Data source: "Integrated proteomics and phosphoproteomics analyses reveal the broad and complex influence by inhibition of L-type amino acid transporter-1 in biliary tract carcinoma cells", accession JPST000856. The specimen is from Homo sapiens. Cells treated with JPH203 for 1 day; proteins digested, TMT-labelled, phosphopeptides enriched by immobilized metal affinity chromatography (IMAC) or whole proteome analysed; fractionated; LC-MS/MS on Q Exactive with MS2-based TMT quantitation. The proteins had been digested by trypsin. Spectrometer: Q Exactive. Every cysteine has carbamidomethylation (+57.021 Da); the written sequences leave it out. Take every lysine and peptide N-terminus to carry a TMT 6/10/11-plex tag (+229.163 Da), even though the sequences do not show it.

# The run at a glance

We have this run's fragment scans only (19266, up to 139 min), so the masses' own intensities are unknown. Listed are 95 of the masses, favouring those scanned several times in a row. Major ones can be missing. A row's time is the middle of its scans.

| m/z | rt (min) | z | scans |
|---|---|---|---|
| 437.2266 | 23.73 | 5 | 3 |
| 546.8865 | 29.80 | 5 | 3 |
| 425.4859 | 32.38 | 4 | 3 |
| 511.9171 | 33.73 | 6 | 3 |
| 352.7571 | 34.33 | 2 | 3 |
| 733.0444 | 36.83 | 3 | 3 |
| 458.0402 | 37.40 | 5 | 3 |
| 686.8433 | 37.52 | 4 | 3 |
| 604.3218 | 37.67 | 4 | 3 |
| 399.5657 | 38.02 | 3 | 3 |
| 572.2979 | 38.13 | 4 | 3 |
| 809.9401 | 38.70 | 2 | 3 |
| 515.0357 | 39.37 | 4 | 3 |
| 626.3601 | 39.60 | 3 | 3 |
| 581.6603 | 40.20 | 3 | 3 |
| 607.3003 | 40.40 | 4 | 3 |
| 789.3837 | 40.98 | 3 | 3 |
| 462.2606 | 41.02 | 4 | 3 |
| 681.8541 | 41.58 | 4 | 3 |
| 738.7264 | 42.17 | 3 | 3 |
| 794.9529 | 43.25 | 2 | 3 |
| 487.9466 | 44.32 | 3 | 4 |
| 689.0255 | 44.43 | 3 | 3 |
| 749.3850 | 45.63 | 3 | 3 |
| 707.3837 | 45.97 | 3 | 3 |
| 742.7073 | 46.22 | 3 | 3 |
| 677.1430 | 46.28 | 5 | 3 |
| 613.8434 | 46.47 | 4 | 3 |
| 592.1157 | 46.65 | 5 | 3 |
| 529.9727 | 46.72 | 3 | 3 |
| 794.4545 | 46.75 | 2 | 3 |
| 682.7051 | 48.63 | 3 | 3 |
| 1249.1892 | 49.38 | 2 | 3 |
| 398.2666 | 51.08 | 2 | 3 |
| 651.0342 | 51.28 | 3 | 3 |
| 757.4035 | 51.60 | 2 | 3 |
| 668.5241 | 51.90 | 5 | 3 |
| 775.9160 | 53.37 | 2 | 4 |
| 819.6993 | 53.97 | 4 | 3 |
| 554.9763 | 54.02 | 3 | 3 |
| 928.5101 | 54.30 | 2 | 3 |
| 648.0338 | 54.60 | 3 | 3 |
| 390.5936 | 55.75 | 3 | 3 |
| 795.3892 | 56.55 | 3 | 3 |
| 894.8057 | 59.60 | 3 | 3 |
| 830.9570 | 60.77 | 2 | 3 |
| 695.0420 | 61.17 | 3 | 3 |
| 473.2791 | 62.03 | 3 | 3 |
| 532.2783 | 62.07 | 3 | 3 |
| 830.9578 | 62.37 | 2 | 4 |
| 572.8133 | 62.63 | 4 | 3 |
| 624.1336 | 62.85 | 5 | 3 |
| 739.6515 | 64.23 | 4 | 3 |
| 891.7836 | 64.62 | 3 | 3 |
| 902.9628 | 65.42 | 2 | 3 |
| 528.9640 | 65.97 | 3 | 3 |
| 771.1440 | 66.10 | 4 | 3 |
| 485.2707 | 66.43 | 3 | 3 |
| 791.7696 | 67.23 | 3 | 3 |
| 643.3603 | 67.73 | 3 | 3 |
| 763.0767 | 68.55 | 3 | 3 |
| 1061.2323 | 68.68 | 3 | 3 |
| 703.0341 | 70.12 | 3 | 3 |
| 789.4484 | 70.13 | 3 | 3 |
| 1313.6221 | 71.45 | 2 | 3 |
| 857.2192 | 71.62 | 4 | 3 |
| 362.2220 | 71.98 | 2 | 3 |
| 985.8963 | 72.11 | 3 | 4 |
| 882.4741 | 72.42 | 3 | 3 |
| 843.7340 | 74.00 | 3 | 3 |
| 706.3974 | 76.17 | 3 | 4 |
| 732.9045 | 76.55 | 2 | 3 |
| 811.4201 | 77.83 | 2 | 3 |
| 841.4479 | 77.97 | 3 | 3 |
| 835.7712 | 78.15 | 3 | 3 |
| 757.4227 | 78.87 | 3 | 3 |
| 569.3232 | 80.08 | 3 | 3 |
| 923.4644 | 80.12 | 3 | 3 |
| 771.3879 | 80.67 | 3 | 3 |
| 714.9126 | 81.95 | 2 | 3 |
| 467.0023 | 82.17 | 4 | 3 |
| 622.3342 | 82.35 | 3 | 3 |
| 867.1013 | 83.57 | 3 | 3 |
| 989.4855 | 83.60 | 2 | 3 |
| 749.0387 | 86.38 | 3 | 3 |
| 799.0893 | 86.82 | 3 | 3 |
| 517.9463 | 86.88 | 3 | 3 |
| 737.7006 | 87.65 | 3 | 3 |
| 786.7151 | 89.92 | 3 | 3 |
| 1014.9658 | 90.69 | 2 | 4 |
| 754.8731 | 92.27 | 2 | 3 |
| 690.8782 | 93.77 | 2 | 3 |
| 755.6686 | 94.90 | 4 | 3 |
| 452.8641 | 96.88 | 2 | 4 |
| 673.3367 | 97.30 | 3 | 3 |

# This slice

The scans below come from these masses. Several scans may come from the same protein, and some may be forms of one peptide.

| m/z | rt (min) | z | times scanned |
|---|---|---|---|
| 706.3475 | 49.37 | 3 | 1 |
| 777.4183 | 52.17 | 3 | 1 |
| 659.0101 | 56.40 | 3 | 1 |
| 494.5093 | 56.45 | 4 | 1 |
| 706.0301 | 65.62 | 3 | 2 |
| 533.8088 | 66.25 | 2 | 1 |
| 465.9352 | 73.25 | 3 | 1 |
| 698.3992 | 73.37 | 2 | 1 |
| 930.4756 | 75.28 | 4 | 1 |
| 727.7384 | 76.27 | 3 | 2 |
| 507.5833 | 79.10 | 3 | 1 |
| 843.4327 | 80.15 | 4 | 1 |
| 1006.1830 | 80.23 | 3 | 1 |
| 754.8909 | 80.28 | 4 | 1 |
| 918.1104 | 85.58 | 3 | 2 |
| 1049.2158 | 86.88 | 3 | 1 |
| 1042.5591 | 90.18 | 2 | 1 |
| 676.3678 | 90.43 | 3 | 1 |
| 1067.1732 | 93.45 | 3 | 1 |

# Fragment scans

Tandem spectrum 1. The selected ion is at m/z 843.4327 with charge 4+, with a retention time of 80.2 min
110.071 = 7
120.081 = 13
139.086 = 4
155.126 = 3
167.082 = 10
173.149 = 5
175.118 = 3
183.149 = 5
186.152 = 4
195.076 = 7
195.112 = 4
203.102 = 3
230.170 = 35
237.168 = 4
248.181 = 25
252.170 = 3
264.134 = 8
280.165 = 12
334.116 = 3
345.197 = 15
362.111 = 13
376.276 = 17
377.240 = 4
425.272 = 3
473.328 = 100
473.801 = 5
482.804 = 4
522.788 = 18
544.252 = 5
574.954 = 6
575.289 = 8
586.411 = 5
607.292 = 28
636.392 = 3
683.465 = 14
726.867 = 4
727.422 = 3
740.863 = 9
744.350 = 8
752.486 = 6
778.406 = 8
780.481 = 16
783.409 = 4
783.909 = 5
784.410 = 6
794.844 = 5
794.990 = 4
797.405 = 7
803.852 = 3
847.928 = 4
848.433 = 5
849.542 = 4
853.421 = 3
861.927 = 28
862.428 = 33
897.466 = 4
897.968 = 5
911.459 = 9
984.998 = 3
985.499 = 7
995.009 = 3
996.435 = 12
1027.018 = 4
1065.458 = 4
Potential peptides: {"DSWLLKESVSTEDLS[+79.9663]PPS[+79.9663]PPLPK as its M+1 isotope": 0.55, "DSWLLKESVS[+79.9663]TEDLSPPS[+79.9663]PPLPK as its M+1 isotope": 0.10, "DSWLLKES[+79.9663]VSTEDLSPPS[+79.9663]PPLPK as its M+1 isotope": 0.10, "DSWLLKESVST[+79.9663]EDLSPPS[+79.9663]PPLPK as its M+1 isotope": 0.05}
Localization is not certain.
Protein: RE1-silencing transcription factor (REST, Q13127)
What each peak is for the leading candidate:
376.28 → y1
473.33 → y2
237.17 → y2^2
586.41 → y3
683.47 → y4
522.79 → y7^2
345.20 → b1
849.54 → y6-H3PO4
425.27 → y6-H3PO4^2
473.80 → y7-H3PO4^2
362.11 → int(S[+79.9663]PP)
230.17 → cleaved tag

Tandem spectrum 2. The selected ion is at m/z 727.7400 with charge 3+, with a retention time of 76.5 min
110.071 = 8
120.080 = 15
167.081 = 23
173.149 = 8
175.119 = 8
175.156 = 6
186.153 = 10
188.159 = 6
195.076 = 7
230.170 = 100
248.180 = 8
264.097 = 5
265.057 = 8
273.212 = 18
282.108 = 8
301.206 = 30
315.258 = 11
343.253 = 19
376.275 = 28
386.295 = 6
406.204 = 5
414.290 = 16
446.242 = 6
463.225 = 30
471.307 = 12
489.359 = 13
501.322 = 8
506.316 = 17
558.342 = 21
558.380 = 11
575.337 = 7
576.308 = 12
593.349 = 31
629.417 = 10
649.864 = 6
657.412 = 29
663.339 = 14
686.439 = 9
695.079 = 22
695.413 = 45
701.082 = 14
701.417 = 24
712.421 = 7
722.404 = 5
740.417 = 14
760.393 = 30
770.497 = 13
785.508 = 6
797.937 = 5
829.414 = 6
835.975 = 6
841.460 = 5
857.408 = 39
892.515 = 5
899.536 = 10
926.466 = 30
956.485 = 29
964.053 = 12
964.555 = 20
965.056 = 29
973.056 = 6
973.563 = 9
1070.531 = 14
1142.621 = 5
Potential peptides: {"ALSGVLEQDRVQS[+79.9663]LK": 0.99}
Protein: HBS1-like protein (HBS1L, Q9Y450)
What each peak is:
376.28 → y1
489.36 → y2
301.21 → b1
414.29 → b2
501.32 → b3
558.34 → b4
657.41 → b5
770.50 → b6
899.54 → b7
1142.62 → b9
649.86 → b10^2
558.38 → y3-H3PO4
686.44 → y4-H3PO4
785.51 → y5-H3PO4
471.31 → y6-H3PO4^2
797.94 → b13-H3PO4^2
273.21 → a1
386.30 → a2
629.42 → a5
695.08 → precursor-H3PO4^3
230.17 → cleaved tag
695.41 → precursor-H3PO4^3+i

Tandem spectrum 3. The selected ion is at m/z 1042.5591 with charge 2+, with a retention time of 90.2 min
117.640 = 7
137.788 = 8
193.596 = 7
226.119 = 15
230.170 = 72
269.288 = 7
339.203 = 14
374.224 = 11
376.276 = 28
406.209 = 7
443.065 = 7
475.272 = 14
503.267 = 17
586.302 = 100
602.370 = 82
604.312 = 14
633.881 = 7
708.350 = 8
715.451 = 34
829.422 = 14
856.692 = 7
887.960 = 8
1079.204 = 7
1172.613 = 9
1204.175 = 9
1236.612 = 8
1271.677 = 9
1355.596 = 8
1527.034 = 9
Potential peptides: {"GSETPQLFT[+79.9663]VLPEK": 0.98}
Protein: Splicing factor 3B subunit 2 (SF3B2, Q13435)
What each peak is:
376.28 → y1
602.37 → y3
715.45 → y4
374.22 → b2
503.27 → b3
604.31 → b4
829.42 → b6
586.30 → b4-H2O
1172.61 → b9-H3PO4
1271.68 → b10-H3PO4
475.27 → a3
226.12 → int(PQ)
339.20 → int(PQL)
230.17 → cleaved tag

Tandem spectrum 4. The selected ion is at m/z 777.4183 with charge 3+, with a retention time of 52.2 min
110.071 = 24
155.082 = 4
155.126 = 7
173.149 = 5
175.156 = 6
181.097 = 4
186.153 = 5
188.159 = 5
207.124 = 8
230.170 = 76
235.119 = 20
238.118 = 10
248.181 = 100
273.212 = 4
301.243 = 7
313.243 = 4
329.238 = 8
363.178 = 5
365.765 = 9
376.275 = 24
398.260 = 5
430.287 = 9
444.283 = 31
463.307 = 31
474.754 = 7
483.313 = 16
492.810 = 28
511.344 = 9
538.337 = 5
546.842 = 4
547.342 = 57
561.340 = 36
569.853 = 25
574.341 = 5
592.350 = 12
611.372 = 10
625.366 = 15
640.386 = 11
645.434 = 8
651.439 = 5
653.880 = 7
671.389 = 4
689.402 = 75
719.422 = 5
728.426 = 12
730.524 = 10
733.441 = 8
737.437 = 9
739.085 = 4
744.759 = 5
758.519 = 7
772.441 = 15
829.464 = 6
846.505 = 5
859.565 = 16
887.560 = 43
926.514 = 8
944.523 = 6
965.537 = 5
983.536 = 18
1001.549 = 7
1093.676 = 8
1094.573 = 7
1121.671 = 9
Potential peptides: {"GEEGS[+79.9663]RGLPGPPGQRGIK": 0.45}
Protein: Collagen alpha-5(VI) chain (COL6A5, A8TX70), if the peptide is right
What each peak is:
376.28 → y1
887.56 → y6
444.28 → y6^2
492.81 → y7^2
569.85 → y9^2
1121.67 → y9-NH3
561.34 → y9-NH3^2
1094.57 → b9-H3PO4
744.76 → precursor-H3PO4^3
230.17 → cleaved tag

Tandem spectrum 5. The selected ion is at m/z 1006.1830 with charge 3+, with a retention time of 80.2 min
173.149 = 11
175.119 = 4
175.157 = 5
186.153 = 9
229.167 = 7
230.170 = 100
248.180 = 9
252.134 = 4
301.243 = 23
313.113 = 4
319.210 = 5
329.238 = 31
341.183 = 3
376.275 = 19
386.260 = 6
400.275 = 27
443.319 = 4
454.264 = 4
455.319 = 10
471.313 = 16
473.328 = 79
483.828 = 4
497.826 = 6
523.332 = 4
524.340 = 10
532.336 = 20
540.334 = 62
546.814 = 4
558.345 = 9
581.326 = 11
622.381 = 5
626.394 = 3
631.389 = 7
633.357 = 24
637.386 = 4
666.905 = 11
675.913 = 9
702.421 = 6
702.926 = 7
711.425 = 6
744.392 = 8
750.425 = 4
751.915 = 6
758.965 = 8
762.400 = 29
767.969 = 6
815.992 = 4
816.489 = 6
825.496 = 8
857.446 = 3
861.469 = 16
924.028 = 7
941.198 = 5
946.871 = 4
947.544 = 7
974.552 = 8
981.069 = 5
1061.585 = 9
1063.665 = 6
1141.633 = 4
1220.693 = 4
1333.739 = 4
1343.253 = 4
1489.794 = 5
Potential peptides: {"VAAS[+79.9663]PKSPTAALNES[+79.9663]LVECPK": 0.55, "VAAS[+79.9663]PKS[+79.9663]PTAALNESLVECPK": 0.40}
Localization is not certain.
Protein: Centrosomal protein of 55 kDa (CEP55, Q53EZ4)
What each peak is for the leading candidate:
376.28 → y1
473.33 → y2
633.36 → y3
762.40 → y4
861.47 → y5
974.55 → y6
329.24 → b1
400.28 → b2
471.31 → b3
546.81 → b6^2
455.32 → y2-H2O
744.39 → y4-H2O
540.33 → b4-H3PO4
637.39 → b5-H3PO4
497.83 → b6-H3PO4^2
581.33 → b7-H2O^2
675.91 → b10-H3PO4^2
711.43 → b11-H3PO4^2
767.97 → b12-H3PO4^2
301.24 → a1
443.32 → a3
341.18 → int(PTAA)
454.26 → int(PTAAL)
230.17 → cleaved tag

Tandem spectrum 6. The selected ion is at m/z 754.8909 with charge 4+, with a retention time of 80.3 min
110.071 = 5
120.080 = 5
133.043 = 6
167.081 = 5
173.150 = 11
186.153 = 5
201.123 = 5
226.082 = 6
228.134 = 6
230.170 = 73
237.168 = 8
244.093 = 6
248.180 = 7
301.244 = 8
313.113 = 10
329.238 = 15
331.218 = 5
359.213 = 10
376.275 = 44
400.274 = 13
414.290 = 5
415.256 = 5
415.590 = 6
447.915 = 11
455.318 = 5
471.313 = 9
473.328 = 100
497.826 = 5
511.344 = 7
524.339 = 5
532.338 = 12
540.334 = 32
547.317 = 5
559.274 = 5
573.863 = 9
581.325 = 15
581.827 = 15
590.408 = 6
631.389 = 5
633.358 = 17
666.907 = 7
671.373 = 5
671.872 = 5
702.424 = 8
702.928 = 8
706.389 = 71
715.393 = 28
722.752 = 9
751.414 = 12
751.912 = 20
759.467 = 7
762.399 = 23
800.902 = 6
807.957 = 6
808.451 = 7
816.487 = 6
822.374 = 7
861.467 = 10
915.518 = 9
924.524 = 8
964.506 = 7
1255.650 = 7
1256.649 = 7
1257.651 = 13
Potential peptides: {"VAAS[+79.9663]PKS[+79.9663]PTAALNESLVECPK": 0.98}
Protein: Centrosomal protein of 55 kDa (CEP55, Q53EZ4)
What each peak is:
376.28 → y1
473.33 → y2
237.17 → y2^2
633.36 → y3
762.40 → y4
861.47 → y5
329.24 → b1
400.27 → b2
471.31 → b3
455.32 → y2-H2O
540.33 → b4-H3PO4
497.83 → b6-H3PO4^2
581.33 → b7-H3PO4^2
751.41 → b11-H3PO4^2
807.96 → b12-H3PO4^2
301.24 → a1
133.04 → immonium C(cam)
230.17 → cleaved tag
581.83 → b7-H3PO4^2+i
751.91 → b11-H3PO4^2+i

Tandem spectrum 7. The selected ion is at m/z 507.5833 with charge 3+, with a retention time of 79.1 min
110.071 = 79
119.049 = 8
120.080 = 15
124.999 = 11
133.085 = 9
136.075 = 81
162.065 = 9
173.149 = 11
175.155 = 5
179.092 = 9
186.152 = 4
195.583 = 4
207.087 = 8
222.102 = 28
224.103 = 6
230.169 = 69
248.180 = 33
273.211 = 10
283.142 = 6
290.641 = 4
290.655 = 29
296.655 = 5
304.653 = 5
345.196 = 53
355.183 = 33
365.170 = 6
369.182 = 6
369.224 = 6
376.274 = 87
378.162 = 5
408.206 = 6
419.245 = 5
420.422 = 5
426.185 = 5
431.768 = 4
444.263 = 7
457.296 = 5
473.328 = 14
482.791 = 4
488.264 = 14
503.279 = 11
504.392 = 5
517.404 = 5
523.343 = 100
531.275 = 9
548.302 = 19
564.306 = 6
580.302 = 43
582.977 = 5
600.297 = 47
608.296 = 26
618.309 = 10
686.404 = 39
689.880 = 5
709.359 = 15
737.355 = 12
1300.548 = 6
Potential peptides: {"DWS[+79.9663]HYFK": 0.99}
Protein: Keratin, type I cytoskeletal 18 (KRT18, P05783) (or a close relative)
What each peak is:
376.27 → y1
523.34 → y2
686.40 → y3
345.20 → b1
531.28 → b2
600.30 → b3-H3PO4
737.36 → b4-H3PO4
369.18 → b4-H3PO4^2
503.28 → a2
110.07 → immonium H
120.08 → immonium F
136.08 → immonium Y
230.17 → cleaved tag

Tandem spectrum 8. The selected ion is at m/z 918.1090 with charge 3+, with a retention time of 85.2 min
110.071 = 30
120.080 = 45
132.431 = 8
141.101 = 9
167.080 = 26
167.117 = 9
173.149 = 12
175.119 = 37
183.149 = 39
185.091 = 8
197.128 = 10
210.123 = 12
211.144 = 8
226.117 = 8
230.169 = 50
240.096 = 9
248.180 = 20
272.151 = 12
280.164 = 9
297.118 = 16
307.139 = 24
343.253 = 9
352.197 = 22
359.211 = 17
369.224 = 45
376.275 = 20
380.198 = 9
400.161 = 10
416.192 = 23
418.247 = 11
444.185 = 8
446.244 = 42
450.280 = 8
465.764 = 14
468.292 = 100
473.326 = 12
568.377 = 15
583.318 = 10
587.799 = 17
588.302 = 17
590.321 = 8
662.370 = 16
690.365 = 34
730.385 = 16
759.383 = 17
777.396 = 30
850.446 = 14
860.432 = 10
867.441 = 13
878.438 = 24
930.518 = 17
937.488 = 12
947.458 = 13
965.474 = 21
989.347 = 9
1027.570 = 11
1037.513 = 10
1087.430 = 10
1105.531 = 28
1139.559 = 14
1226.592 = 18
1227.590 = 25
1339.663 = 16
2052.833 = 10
Potential peptides: {"ESPFSTSAS[+79.9663]PLLSGSQHFDVPPR": 0.98}
Protein: Exportin-1 (XPO1, O14980)
What each peak is:
175.12 → y1
369.22 → y3
468.29 → y4
583.32 → y5
730.39 → y6
867.44 → y7
1139.56 → y10
1226.59 → y11
1339.66 → y12
359.21 → b1
446.24 → b2
690.37 → b4
777.40 → b5
878.44 → b6
965.47 → b7
352.20 → y3-NH3
450.28 → y4-H2O
759.38 → b5-H2O
860.43 → b6-H2O
947.46 → b7-H2O
418.25 → a2
662.37 → a4
850.45 → a6
167.08 → int(SP-H2O)
183.15 → int(PL-CO)
185.09 → int(SP)
197.13 → int(VP)
211.14 → int(PL)
400.16 → int(HFD)
110.07 → immonium H
120.08 → immonium F
230.17 → cleaved tag
1227.59 → y11+i

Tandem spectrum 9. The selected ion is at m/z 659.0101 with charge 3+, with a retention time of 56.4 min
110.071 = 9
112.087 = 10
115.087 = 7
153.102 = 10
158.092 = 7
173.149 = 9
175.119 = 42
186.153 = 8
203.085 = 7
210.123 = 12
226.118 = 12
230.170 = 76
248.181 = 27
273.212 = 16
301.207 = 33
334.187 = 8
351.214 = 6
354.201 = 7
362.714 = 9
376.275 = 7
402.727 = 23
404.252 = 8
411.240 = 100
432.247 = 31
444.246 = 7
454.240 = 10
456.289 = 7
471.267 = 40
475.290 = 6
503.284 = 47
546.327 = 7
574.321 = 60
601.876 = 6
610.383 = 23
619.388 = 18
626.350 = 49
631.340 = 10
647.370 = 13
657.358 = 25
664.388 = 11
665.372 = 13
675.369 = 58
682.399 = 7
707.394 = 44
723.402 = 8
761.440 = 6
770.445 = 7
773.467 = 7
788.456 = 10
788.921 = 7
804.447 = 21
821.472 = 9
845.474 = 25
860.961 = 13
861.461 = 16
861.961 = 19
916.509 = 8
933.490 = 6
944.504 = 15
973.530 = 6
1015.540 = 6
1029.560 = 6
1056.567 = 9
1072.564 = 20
Potential peptides: {"AMAATLGAGT[+79.9663]PPRPQAR": 0.99}
Protein: Epiplakin (EPPK1, P58107)
What each peak is:
175.12 → y1
471.27 → y4
362.71 → y6^2
821.47 → y7
411.24 → y7^2
301.21 → b1
432.25 → b2
503.28 → b3
574.32 → b4
675.37 → b5
788.46 → b6
845.47 → b7
916.51 → b8
973.53 → b9
158.09 → y1-NH3
454.24 → y4-NH3
707.39 → y6-NH3
354.20 → y6-NH3^2
804.45 → y7-NH3
402.73 → y7-NH3^2
723.40 → y15-H3PO4^2
788.92 → y16-H3PO4^2
657.36 → b5-H2O
770.45 → b6-H2O
1056.57 → b10-H3PO4
273.21 → a1
404.25 → a2
475.29 → a3
546.33 → a4
647.37 → a5
626.35 → precursor-H3PO4^3
203.09 → int(MA)
226.12 → int(PQ)
351.21 → int(PPR)
112.09 → immonium R-NH3
230.17 → cleaved tag

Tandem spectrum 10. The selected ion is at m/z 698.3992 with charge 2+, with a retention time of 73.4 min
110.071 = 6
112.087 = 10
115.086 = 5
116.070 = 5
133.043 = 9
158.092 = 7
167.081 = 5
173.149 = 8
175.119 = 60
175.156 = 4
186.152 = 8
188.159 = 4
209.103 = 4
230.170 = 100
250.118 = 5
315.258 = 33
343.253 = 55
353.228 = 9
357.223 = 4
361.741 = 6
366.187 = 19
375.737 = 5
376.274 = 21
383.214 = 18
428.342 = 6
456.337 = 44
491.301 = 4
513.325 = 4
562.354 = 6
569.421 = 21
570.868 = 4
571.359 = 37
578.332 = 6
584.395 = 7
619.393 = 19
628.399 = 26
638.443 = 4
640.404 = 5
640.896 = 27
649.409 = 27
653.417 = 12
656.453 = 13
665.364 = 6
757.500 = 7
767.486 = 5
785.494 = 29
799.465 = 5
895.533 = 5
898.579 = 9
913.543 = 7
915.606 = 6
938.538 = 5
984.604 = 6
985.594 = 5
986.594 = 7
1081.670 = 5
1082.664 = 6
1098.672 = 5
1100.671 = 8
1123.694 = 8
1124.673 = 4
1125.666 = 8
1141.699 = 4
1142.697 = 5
Potential peptides: {"ILLSELS[+79.9663]RR": 0.99}
Protein: Eukaryotic translation initiation factor 2 subunit 1 (EIF2S1, P05198)
What each peak is:
175.12 → y1
343.25 → b1
456.34 → b2
569.42 → b3
656.45 → b4
785.49 → b5
898.58 → b6
158.09 → y1-NH3
513.33 → y4-H3PO4
638.44 → b4-H2O
767.49 → b5-H2O
1123.69 → b8-H3PO4
562.35 → b8-H3PO4^2
315.26 → a1
428.34 → a2
757.50 → a5
649.41 → precursor-H3PO4^2
112.09 → immonium R-NH3
230.17 → cleaved tag

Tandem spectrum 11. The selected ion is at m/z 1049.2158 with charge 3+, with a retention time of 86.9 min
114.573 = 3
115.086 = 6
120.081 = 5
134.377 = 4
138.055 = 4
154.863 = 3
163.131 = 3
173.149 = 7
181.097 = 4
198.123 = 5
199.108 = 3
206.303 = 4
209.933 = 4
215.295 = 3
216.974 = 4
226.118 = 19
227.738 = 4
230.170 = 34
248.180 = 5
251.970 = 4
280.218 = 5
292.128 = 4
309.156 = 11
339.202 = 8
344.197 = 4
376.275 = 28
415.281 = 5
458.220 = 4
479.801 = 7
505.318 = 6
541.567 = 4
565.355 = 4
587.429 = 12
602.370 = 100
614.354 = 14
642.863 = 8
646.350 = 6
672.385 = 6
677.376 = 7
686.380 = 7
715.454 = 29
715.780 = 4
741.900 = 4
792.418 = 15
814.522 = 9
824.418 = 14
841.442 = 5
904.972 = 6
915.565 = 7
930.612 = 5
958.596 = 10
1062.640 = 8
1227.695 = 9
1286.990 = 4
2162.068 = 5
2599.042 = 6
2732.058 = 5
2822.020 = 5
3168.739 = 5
Relative to scan 3, this peptide measures about 1061.52 Da heavier. Recurring here: that scan's y1, y3 and y4.
Potential peptides: {"KIEEAM[+15.9949]DGSET[+79.9663]PQLFTVLPEK": 0.85, "KIEEAM[+15.9949]DGS[+79.9663]ETPQLFTVLPEK": 0.10}
Localization is not certain.
Protein: Splicing factor 3B subunit 2 (SF3B2, Q13435)
What each peak is for the leading candidate:
376.28 → y1
505.32 → y2
602.37 → y3
715.45 → y4
814.52 → y5
915.57 → y6
1062.64 → y7
587.43 → b1
415.28 → b3^2
958.60 → b4
479.80 → b4^2
646.35 → b7^2
1227.70 → b7-CH4SO
824.42 → b11-H3PO4^2
198.12 → int(PQ-CO)
226.12 → int(PQ)
339.20 → int(PQL)
120.08 → immonium F
230.17 → cleaved tag

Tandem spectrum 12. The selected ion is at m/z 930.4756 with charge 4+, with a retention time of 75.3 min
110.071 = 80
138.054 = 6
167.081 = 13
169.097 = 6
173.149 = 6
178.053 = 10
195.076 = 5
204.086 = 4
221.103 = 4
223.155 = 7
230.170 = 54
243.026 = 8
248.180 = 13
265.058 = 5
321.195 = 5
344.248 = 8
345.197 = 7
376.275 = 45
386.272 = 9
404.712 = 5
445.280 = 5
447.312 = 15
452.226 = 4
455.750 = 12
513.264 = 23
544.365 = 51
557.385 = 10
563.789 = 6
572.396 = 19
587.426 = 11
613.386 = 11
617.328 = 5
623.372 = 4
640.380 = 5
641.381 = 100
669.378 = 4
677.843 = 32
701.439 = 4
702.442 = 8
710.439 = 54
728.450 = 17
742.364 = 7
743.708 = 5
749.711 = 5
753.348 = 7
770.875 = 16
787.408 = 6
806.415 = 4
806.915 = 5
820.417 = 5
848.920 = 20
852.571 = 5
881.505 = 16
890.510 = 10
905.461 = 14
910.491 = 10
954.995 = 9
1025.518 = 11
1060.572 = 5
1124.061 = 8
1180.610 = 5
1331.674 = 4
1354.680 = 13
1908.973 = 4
Potential peptides: {"RPTPNDDTLDEGVGLVHSNIATEHIPS[+79.9663]PAK": 0.95}
Protein: Hydroxymethylglutaryl-CoA synthase, cytoplasmic (HMGCS1, Q01581)
What each peak is:
376.28 → y1
447.31 → y2
544.37 → y3
404.71 → y5^2
386.27 → b1
910.49 → b6
455.75 → b6^2
1025.52 → b7
513.26 → b7^2
563.79 → b8^2
1354.68 → b10
677.84 → b10^2
742.36 → b11^2
770.88 → b12^2
820.42 → b13^2
848.92 → b14^2
905.46 → b15^2
1908.97 → b16
955.00 → b16^2
1124.06 → b19^2
749.71 → b19^3
1180.61 → b20^2
787.41 → b20^3
613.39 → y4-H3PO4
710.44 → y5-H3PO4
169.10 → int(PA)
265.06 → int(PS[+79.9663])
452.23 → int(HSNI)
110.07 → immonium H
230.17 → cleaved tag

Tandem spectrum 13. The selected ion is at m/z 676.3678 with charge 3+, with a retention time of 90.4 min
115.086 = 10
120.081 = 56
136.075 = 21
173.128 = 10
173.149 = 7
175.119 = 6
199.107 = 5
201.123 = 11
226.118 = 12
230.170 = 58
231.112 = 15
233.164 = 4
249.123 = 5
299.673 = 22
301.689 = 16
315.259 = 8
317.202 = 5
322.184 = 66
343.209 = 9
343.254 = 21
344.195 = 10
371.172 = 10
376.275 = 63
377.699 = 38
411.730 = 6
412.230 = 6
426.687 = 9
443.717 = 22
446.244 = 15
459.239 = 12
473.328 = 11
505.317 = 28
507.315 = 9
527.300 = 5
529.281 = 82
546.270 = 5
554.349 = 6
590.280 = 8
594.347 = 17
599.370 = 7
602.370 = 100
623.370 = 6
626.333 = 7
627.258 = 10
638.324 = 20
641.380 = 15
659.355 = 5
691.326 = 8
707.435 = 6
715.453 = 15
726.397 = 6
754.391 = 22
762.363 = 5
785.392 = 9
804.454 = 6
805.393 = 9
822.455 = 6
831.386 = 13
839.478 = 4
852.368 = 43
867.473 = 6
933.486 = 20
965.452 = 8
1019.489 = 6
Against scan 3, the neutral mass is about 57.02 Da lighter. The peaks in common include that scan's y1, y3 and y4. Moved by the same mass: scan 3's b2 to 317.20 (b1 here), b3 to 446.24 (b2 here).
Potential peptides: {"SET[+79.9663]PQLFTVLPEK": 0.99}
Protein: Splicing factor 3B subunit 2 (SF3B2, Q13435)
What each peak is:
376.28 → y1
505.32 → y2
602.37 → y3
301.69 → y3^2
715.45 → y4
317.20 → b1
446.24 → b2
627.26 → b3
852.37 → b5
965.45 → b6
529.28 → b3-H3PO4
626.33 → b4-H3PO4
754.39 → b5-H3PO4
867.47 → b6-H3PO4
173.13 → int(TV-CO)
201.12 → int(TV)
226.12 → int(PQ)
231.11 → int(FT-H2O)
249.12 → int(FT)
120.08 → immonium F
230.17 → cleaved tag

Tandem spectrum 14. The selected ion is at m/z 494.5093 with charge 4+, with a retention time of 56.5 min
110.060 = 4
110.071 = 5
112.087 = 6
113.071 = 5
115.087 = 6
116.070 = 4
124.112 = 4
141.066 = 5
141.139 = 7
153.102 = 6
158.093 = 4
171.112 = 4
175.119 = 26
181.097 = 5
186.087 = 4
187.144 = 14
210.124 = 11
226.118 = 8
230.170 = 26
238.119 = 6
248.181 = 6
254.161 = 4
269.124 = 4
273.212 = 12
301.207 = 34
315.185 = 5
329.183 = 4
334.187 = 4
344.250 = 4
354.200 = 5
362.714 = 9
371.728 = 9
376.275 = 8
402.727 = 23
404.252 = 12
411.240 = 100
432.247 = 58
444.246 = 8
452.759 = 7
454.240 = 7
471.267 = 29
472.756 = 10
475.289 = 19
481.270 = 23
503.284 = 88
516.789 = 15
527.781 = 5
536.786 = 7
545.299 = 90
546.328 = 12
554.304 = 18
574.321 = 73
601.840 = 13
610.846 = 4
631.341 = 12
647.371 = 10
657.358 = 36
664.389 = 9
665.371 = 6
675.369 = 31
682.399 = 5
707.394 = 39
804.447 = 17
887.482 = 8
Same neutral mass as scan 9, at another charge and at about the same time. The peaks in common include scan 9's b2, b3, b4, b5, y1, y4, y6^2 and y7^2.
Potential peptides: {"AMAATLGAGT[+79.9663]PPRPQAR": 0.99}
Protein: Epiplakin (EPPK1, P58107)
What each peak is:
175.12 → y1
471.27 → y4
362.71 → y6^2
411.24 → y7^2
301.21 → b1
432.25 → b2
503.28 → b3
574.32 → b4
675.37 → b5
158.09 → y1-NH3
454.24 → y4-NH3
707.39 → y6-NH3
354.20 → y6-NH3^2
804.45 → y7-NH3
402.73 → y7-NH3^2
452.76 → y8-H3PO4^2
481.27 → y9-H3PO4^2
516.79 → y10-H3PO4^2
545.30 → y11-H3PO4^2
601.84 → y12-H3PO4^2
657.36 → b5-H2O
273.21 → a1
404.25 → a2
475.29 → a3
546.33 → a4
647.37 → a5
171.11 → int(LG)
186.09 → int(GAG)
226.12 → int(PQ)
254.16 → int(PR)
112.09 → immonium R-NH3
230.17 → cleaved tag

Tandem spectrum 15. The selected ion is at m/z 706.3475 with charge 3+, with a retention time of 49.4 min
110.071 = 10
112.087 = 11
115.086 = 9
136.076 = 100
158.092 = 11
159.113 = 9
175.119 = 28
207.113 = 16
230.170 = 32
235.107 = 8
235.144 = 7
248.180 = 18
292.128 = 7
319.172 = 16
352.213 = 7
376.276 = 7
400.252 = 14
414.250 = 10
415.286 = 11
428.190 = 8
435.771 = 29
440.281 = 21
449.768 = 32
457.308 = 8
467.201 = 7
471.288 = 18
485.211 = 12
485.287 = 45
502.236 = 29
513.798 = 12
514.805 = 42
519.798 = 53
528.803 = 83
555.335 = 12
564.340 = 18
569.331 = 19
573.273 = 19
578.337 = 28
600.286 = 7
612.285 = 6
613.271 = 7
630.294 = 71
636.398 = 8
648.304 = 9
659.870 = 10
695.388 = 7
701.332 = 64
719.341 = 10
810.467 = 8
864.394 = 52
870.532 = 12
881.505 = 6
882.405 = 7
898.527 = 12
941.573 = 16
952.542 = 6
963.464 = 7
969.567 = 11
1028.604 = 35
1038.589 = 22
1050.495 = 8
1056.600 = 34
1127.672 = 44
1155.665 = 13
Potential peptides: {"ARPVSSAASVYAGAGGS[+79.9663]GSR": 0.95}
Protein: Keratin, type I cytoskeletal 18 (KRT18, P05783) (or a close relative)
What each peak is:
175.12 → y1
319.17 → y3
457.31 → b2
414.25 → b6^2
898.53 → b7
449.77 → b7^2
969.57 → b8
485.29 → b8^2
1056.60 → b9
528.80 → b9^2
1155.67 → b10
578.34 → b10^2
659.87 → b11^2
695.39 → b12^2
158.09 → y1-NH3
502.24 → y6-H3PO4
573.27 → y7-H3PO4
630.29 → y8-H3PO4
701.33 → y9-H3PO4
864.39 → y10-H3PO4
963.46 → y11-H3PO4
1050.50 → y12-H3PO4
440.28 → b2-NH3
636.40 → b4-NH3
810.47 → b6-NH3
881.51 → b7-NH3
952.54 → b8-NH3
1038.59 → b9-H2O
519.80 → b9-H2O^2
569.33 → b10-H2O^2
870.53 → a7
941.57 → a8
1028.60 → a9
1127.67 → a10
207.11 → int(YA-CO)
235.11 → int(YA)
292.13 → int(YAG)
112.09 → immonium R-NH3
136.08 → immonium Y
230.17 → cleaved tag

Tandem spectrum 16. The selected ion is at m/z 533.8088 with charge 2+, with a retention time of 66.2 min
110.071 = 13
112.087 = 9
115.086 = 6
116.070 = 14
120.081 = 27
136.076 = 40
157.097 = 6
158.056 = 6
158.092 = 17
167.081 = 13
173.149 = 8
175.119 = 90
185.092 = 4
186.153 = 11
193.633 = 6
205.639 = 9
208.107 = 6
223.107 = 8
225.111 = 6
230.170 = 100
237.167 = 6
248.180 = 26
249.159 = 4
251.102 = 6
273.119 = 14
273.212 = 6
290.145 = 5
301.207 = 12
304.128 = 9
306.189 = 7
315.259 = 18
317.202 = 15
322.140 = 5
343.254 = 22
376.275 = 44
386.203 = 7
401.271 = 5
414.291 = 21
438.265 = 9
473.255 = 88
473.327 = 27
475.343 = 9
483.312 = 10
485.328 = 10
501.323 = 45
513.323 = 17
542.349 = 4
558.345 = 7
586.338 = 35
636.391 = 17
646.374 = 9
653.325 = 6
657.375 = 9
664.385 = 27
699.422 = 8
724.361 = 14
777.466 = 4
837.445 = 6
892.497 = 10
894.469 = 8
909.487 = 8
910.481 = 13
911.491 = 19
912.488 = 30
Potential peptides: {"LASYLDR": 0.99}
Protein: Keratin, type I cytoskeletal 18 (KRT18, P05783) (or a close relative)
What each peak is:
175.12 → y1
290.15 → y2
653.33 → y5
724.36 → y6
343.25 → b1
414.29 → b2
501.32 → b3
664.39 → b4
777.47 → b5
892.50 → b6
158.09 → y1-NH3
273.12 → y2-NH3
386.20 → y3-NH3
483.31 → b3-H2O
646.37 → b4-H2O
315.26 → a1
473.33 → a3
636.39 → a4
304.13 → int(ASY-H2O)
322.14 → int(ASY)
112.09 → immonium R-NH3
136.08 → immonium Y
230.17 → cleaved tag

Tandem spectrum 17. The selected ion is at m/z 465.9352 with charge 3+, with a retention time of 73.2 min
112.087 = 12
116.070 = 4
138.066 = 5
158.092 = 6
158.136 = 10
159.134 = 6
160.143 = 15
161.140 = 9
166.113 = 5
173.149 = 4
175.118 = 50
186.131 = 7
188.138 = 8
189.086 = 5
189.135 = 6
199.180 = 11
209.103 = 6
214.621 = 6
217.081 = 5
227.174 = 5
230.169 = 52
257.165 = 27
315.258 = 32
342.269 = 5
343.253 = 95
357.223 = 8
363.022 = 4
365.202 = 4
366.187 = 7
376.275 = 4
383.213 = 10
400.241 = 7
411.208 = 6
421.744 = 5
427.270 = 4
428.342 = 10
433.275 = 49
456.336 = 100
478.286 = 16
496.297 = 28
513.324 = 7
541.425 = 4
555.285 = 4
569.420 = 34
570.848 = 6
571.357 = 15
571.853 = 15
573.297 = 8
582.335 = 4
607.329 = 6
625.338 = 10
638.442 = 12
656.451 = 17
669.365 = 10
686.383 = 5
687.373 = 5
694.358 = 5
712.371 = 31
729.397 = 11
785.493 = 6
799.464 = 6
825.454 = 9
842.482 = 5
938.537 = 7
The same neutral mass as scan 10, in a different charge state and at about the same time. The peaks in common include scan 10's b1, b2, b3, b4, b5 and y1.
Potential peptides: {"ILLSELS[+79.9663]RR": 0.99}
Protein: Eukaryotic translation initiation factor 2 subunit 1 (EIF2S1, P05198)
What each peak is:
175.12 → y1
166.11 → y2^2
343.25 → b1
456.34 → b2
569.42 → b3
656.45 → b4
785.49 → b5
158.09 → y1-NH3
400.24 → y3-H3PO4
513.32 → y4-H3PO4
257.17 → y4-H3PO4^2
729.40 → y6-H3PO4
365.20 → y6-H3PO4^2
842.48 → y7-H3PO4
421.74 → y7-H3PO4^2
478.29 → y8-H3PO4^2
638.44 → b4-H2O
315.26 → a1
428.34 → a2
541.43 → a3
433.28 → precursor-H3PO4^3
189.09 → int(SE-CO)
199.18 → int(LL-CO)
217.08 → int(SE)
227.17 → int(LL)
112.09 → immonium R-NH3
230.17 → cleaved tag

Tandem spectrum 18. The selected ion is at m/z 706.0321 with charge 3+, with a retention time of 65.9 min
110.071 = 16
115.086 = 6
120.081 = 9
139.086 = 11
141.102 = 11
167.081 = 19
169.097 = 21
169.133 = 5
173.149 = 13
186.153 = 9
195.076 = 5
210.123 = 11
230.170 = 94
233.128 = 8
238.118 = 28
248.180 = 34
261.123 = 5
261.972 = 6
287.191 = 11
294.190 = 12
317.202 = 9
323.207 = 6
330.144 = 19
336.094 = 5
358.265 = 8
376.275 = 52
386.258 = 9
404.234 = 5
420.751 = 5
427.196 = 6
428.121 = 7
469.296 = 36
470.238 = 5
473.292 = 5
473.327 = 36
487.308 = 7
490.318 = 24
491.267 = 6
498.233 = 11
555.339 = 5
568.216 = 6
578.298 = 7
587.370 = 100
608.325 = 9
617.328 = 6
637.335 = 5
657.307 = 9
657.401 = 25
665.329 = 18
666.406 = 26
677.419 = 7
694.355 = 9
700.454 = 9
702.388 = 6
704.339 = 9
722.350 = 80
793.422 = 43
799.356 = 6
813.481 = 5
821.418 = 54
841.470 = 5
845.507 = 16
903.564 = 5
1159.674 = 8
Potential peptides: {"SSSSSGVPYS[+79.9663]PAIPNK": 0.85, "SSSSSGVPY[+79.9663]SPAIPNK": 0.10}
Localization is not certain.
Protein: Exocyst complex component 7 (EXOC7, Q9UPT5)
What each peak is for the leading candidate:
376.28 → y1
490.32 → y2
587.37 → y3
294.19 → y3^2
700.45 → y4
317.20 → b1
404.23 → b2
491.27 → b3
578.30 → b4
665.33 → b5
722.35 → b6
821.42 → b7
358.27 → y1-H2O
473.29 → y2-NH3
704.34 → b6-H2O
637.34 → a5
694.36 → a6
793.42 → a7
336.09 → int(S[+79.9663]PA)
428.12 → int(PYS[+79.9663])
230.17 → cleaved tag

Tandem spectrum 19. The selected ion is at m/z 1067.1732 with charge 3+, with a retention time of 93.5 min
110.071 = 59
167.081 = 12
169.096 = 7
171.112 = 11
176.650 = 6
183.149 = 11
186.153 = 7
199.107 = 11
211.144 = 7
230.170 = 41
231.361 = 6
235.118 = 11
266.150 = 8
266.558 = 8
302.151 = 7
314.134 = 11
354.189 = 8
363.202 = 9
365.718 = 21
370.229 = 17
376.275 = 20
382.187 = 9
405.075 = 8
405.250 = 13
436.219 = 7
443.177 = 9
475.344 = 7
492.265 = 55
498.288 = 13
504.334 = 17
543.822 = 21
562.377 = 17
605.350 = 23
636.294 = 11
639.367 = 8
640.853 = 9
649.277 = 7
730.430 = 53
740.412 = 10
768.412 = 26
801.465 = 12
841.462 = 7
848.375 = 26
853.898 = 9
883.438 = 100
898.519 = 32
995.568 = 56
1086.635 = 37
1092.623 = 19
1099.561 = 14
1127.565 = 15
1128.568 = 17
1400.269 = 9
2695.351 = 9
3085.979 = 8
Potential peptides: {"FDIYDPFHPTDEAYS[+79.9663]PPPAPEQK": 0.90, "FDIYDPFHPTDEAY[+79.9663]SPPPAPEQK": 0.10}
Localization is not certain.
Protein: Splicing factor, arginine/serine-rich 19 (SCAF1, Q9H7N4)
What each peak is for the leading candidate:
376.28 → y1
504.33 → y2
730.43 → y4
365.72 → y4^2
801.47 → y5
898.52 → y6
995.57 → y7
498.29 → y7^2
1092.62 → y8
492.27 → b2
605.35 → b3
768.41 → b4
883.44 → b5
1127.57 → b7
853.90 → b12^2
740.41 → a4
1099.56 → a7
169.10 → int(PA)
171.11 → int(PT-CO)
199.11 → int(PT)
235.12 → int(HP)
266.15 → int(PPA)
314.13 → int(PTD)
363.20 → int(PPPA)
382.19 → int(PFH)
443.18 → int(PTDE)
110.07 → immonium H
230.17 → cleaved tag
1128.57 → b7+i

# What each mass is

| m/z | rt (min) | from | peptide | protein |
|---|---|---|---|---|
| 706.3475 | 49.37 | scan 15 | ARPVSSAASVYAGAGGS[+79.9663]GSR | KRT18 (or a close relative) |
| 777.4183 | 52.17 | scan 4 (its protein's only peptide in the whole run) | GEEGS[+79.9663]RGLPGPPGQRGIK (only a guess) | COL6A5, if the peptide is right (rests on one peptide) |
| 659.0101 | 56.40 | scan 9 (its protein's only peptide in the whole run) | AMAATLGAGT[+79.9663]PPRPQAR | EPPK1 (rests on one peptide) |
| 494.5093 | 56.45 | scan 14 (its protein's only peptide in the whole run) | AMAATLGAGT[+79.9663]PPRPQAR | EPPK1 (rests on one peptide) |
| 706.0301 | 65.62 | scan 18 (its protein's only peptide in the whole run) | SSSSSGVPYS[+79.9663]PAIPNK (site uncertain) | EXOC7 (rests on one peptide) |
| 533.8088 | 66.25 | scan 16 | LASYLDR | KRT18 (or a close relative) |
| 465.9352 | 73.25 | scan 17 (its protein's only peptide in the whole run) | ILLSELS[+79.9663]RR | EIF2S1 (rests on one peptide) |
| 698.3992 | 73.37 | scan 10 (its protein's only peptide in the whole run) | ILLSELS[+79.9663]RR | EIF2S1 (rests on one peptide) |
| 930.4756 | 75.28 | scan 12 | RPTPNDDTLDEGVGLVHSNIATEHIPS[+79.9663]PAK | HMGCS1 |
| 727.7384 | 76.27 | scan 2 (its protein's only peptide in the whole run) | ALSGVLEQDRVQS[+79.9663]LK | HBS1L (rests on one peptide) |
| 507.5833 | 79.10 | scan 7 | DWS[+79.9663]HYFK | KRT18 (or a close relative) |
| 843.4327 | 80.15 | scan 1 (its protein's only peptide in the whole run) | DSWLLKESVSTEDLS[+79.9663]PPS[+79.9663]PPLPK as its M+1 isotope (site uncertain) | REST (rests on one peptide) |
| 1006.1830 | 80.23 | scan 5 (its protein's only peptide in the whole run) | VAAS[+79.9663]PKSPTAALNES[+79.9663]LVECPK (site uncertain) | CEP55 (rests on one peptide) |
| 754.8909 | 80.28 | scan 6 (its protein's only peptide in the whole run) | VAAS[+79.9663]PKS[+79.9663]PTAALNESLVECPK | CEP55 (rests on one peptide) |
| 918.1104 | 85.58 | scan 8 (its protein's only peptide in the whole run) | ESPFSTSAS[+79.9663]PLLSGSQHFDVPPR | XPO1 (rests on one peptide) |
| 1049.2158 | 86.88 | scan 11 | KIEEAM[+15.9949]DGSET[+79.9663]PQLFTVLPEK (site uncertain) | SF3B2 |
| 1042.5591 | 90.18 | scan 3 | GSETPQLFT[+79.9663]VLPEK | SF3B2 |
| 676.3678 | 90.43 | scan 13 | SET[+79.9663]PQLFTVLPEK | SF3B2 |
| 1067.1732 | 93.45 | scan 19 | FDIYDPFHPTDEAYS[+79.9663]PPPAPEQK (site uncertain) | SCAF1 |

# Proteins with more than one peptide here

- Scans 3, 11 and 13: 3 peptides of Splicing factor 3B subunit 2 (SF3B2, Q13435). These scans cover residues 770-790 of its 895 residues.
- Scans 7, 15 and 16: 3 peptides of Keratin, type I cytoskeletal 18 (KRT18, P05783). These scans cover residues 26-45, 91-97 and 125-131 of its 430 residues.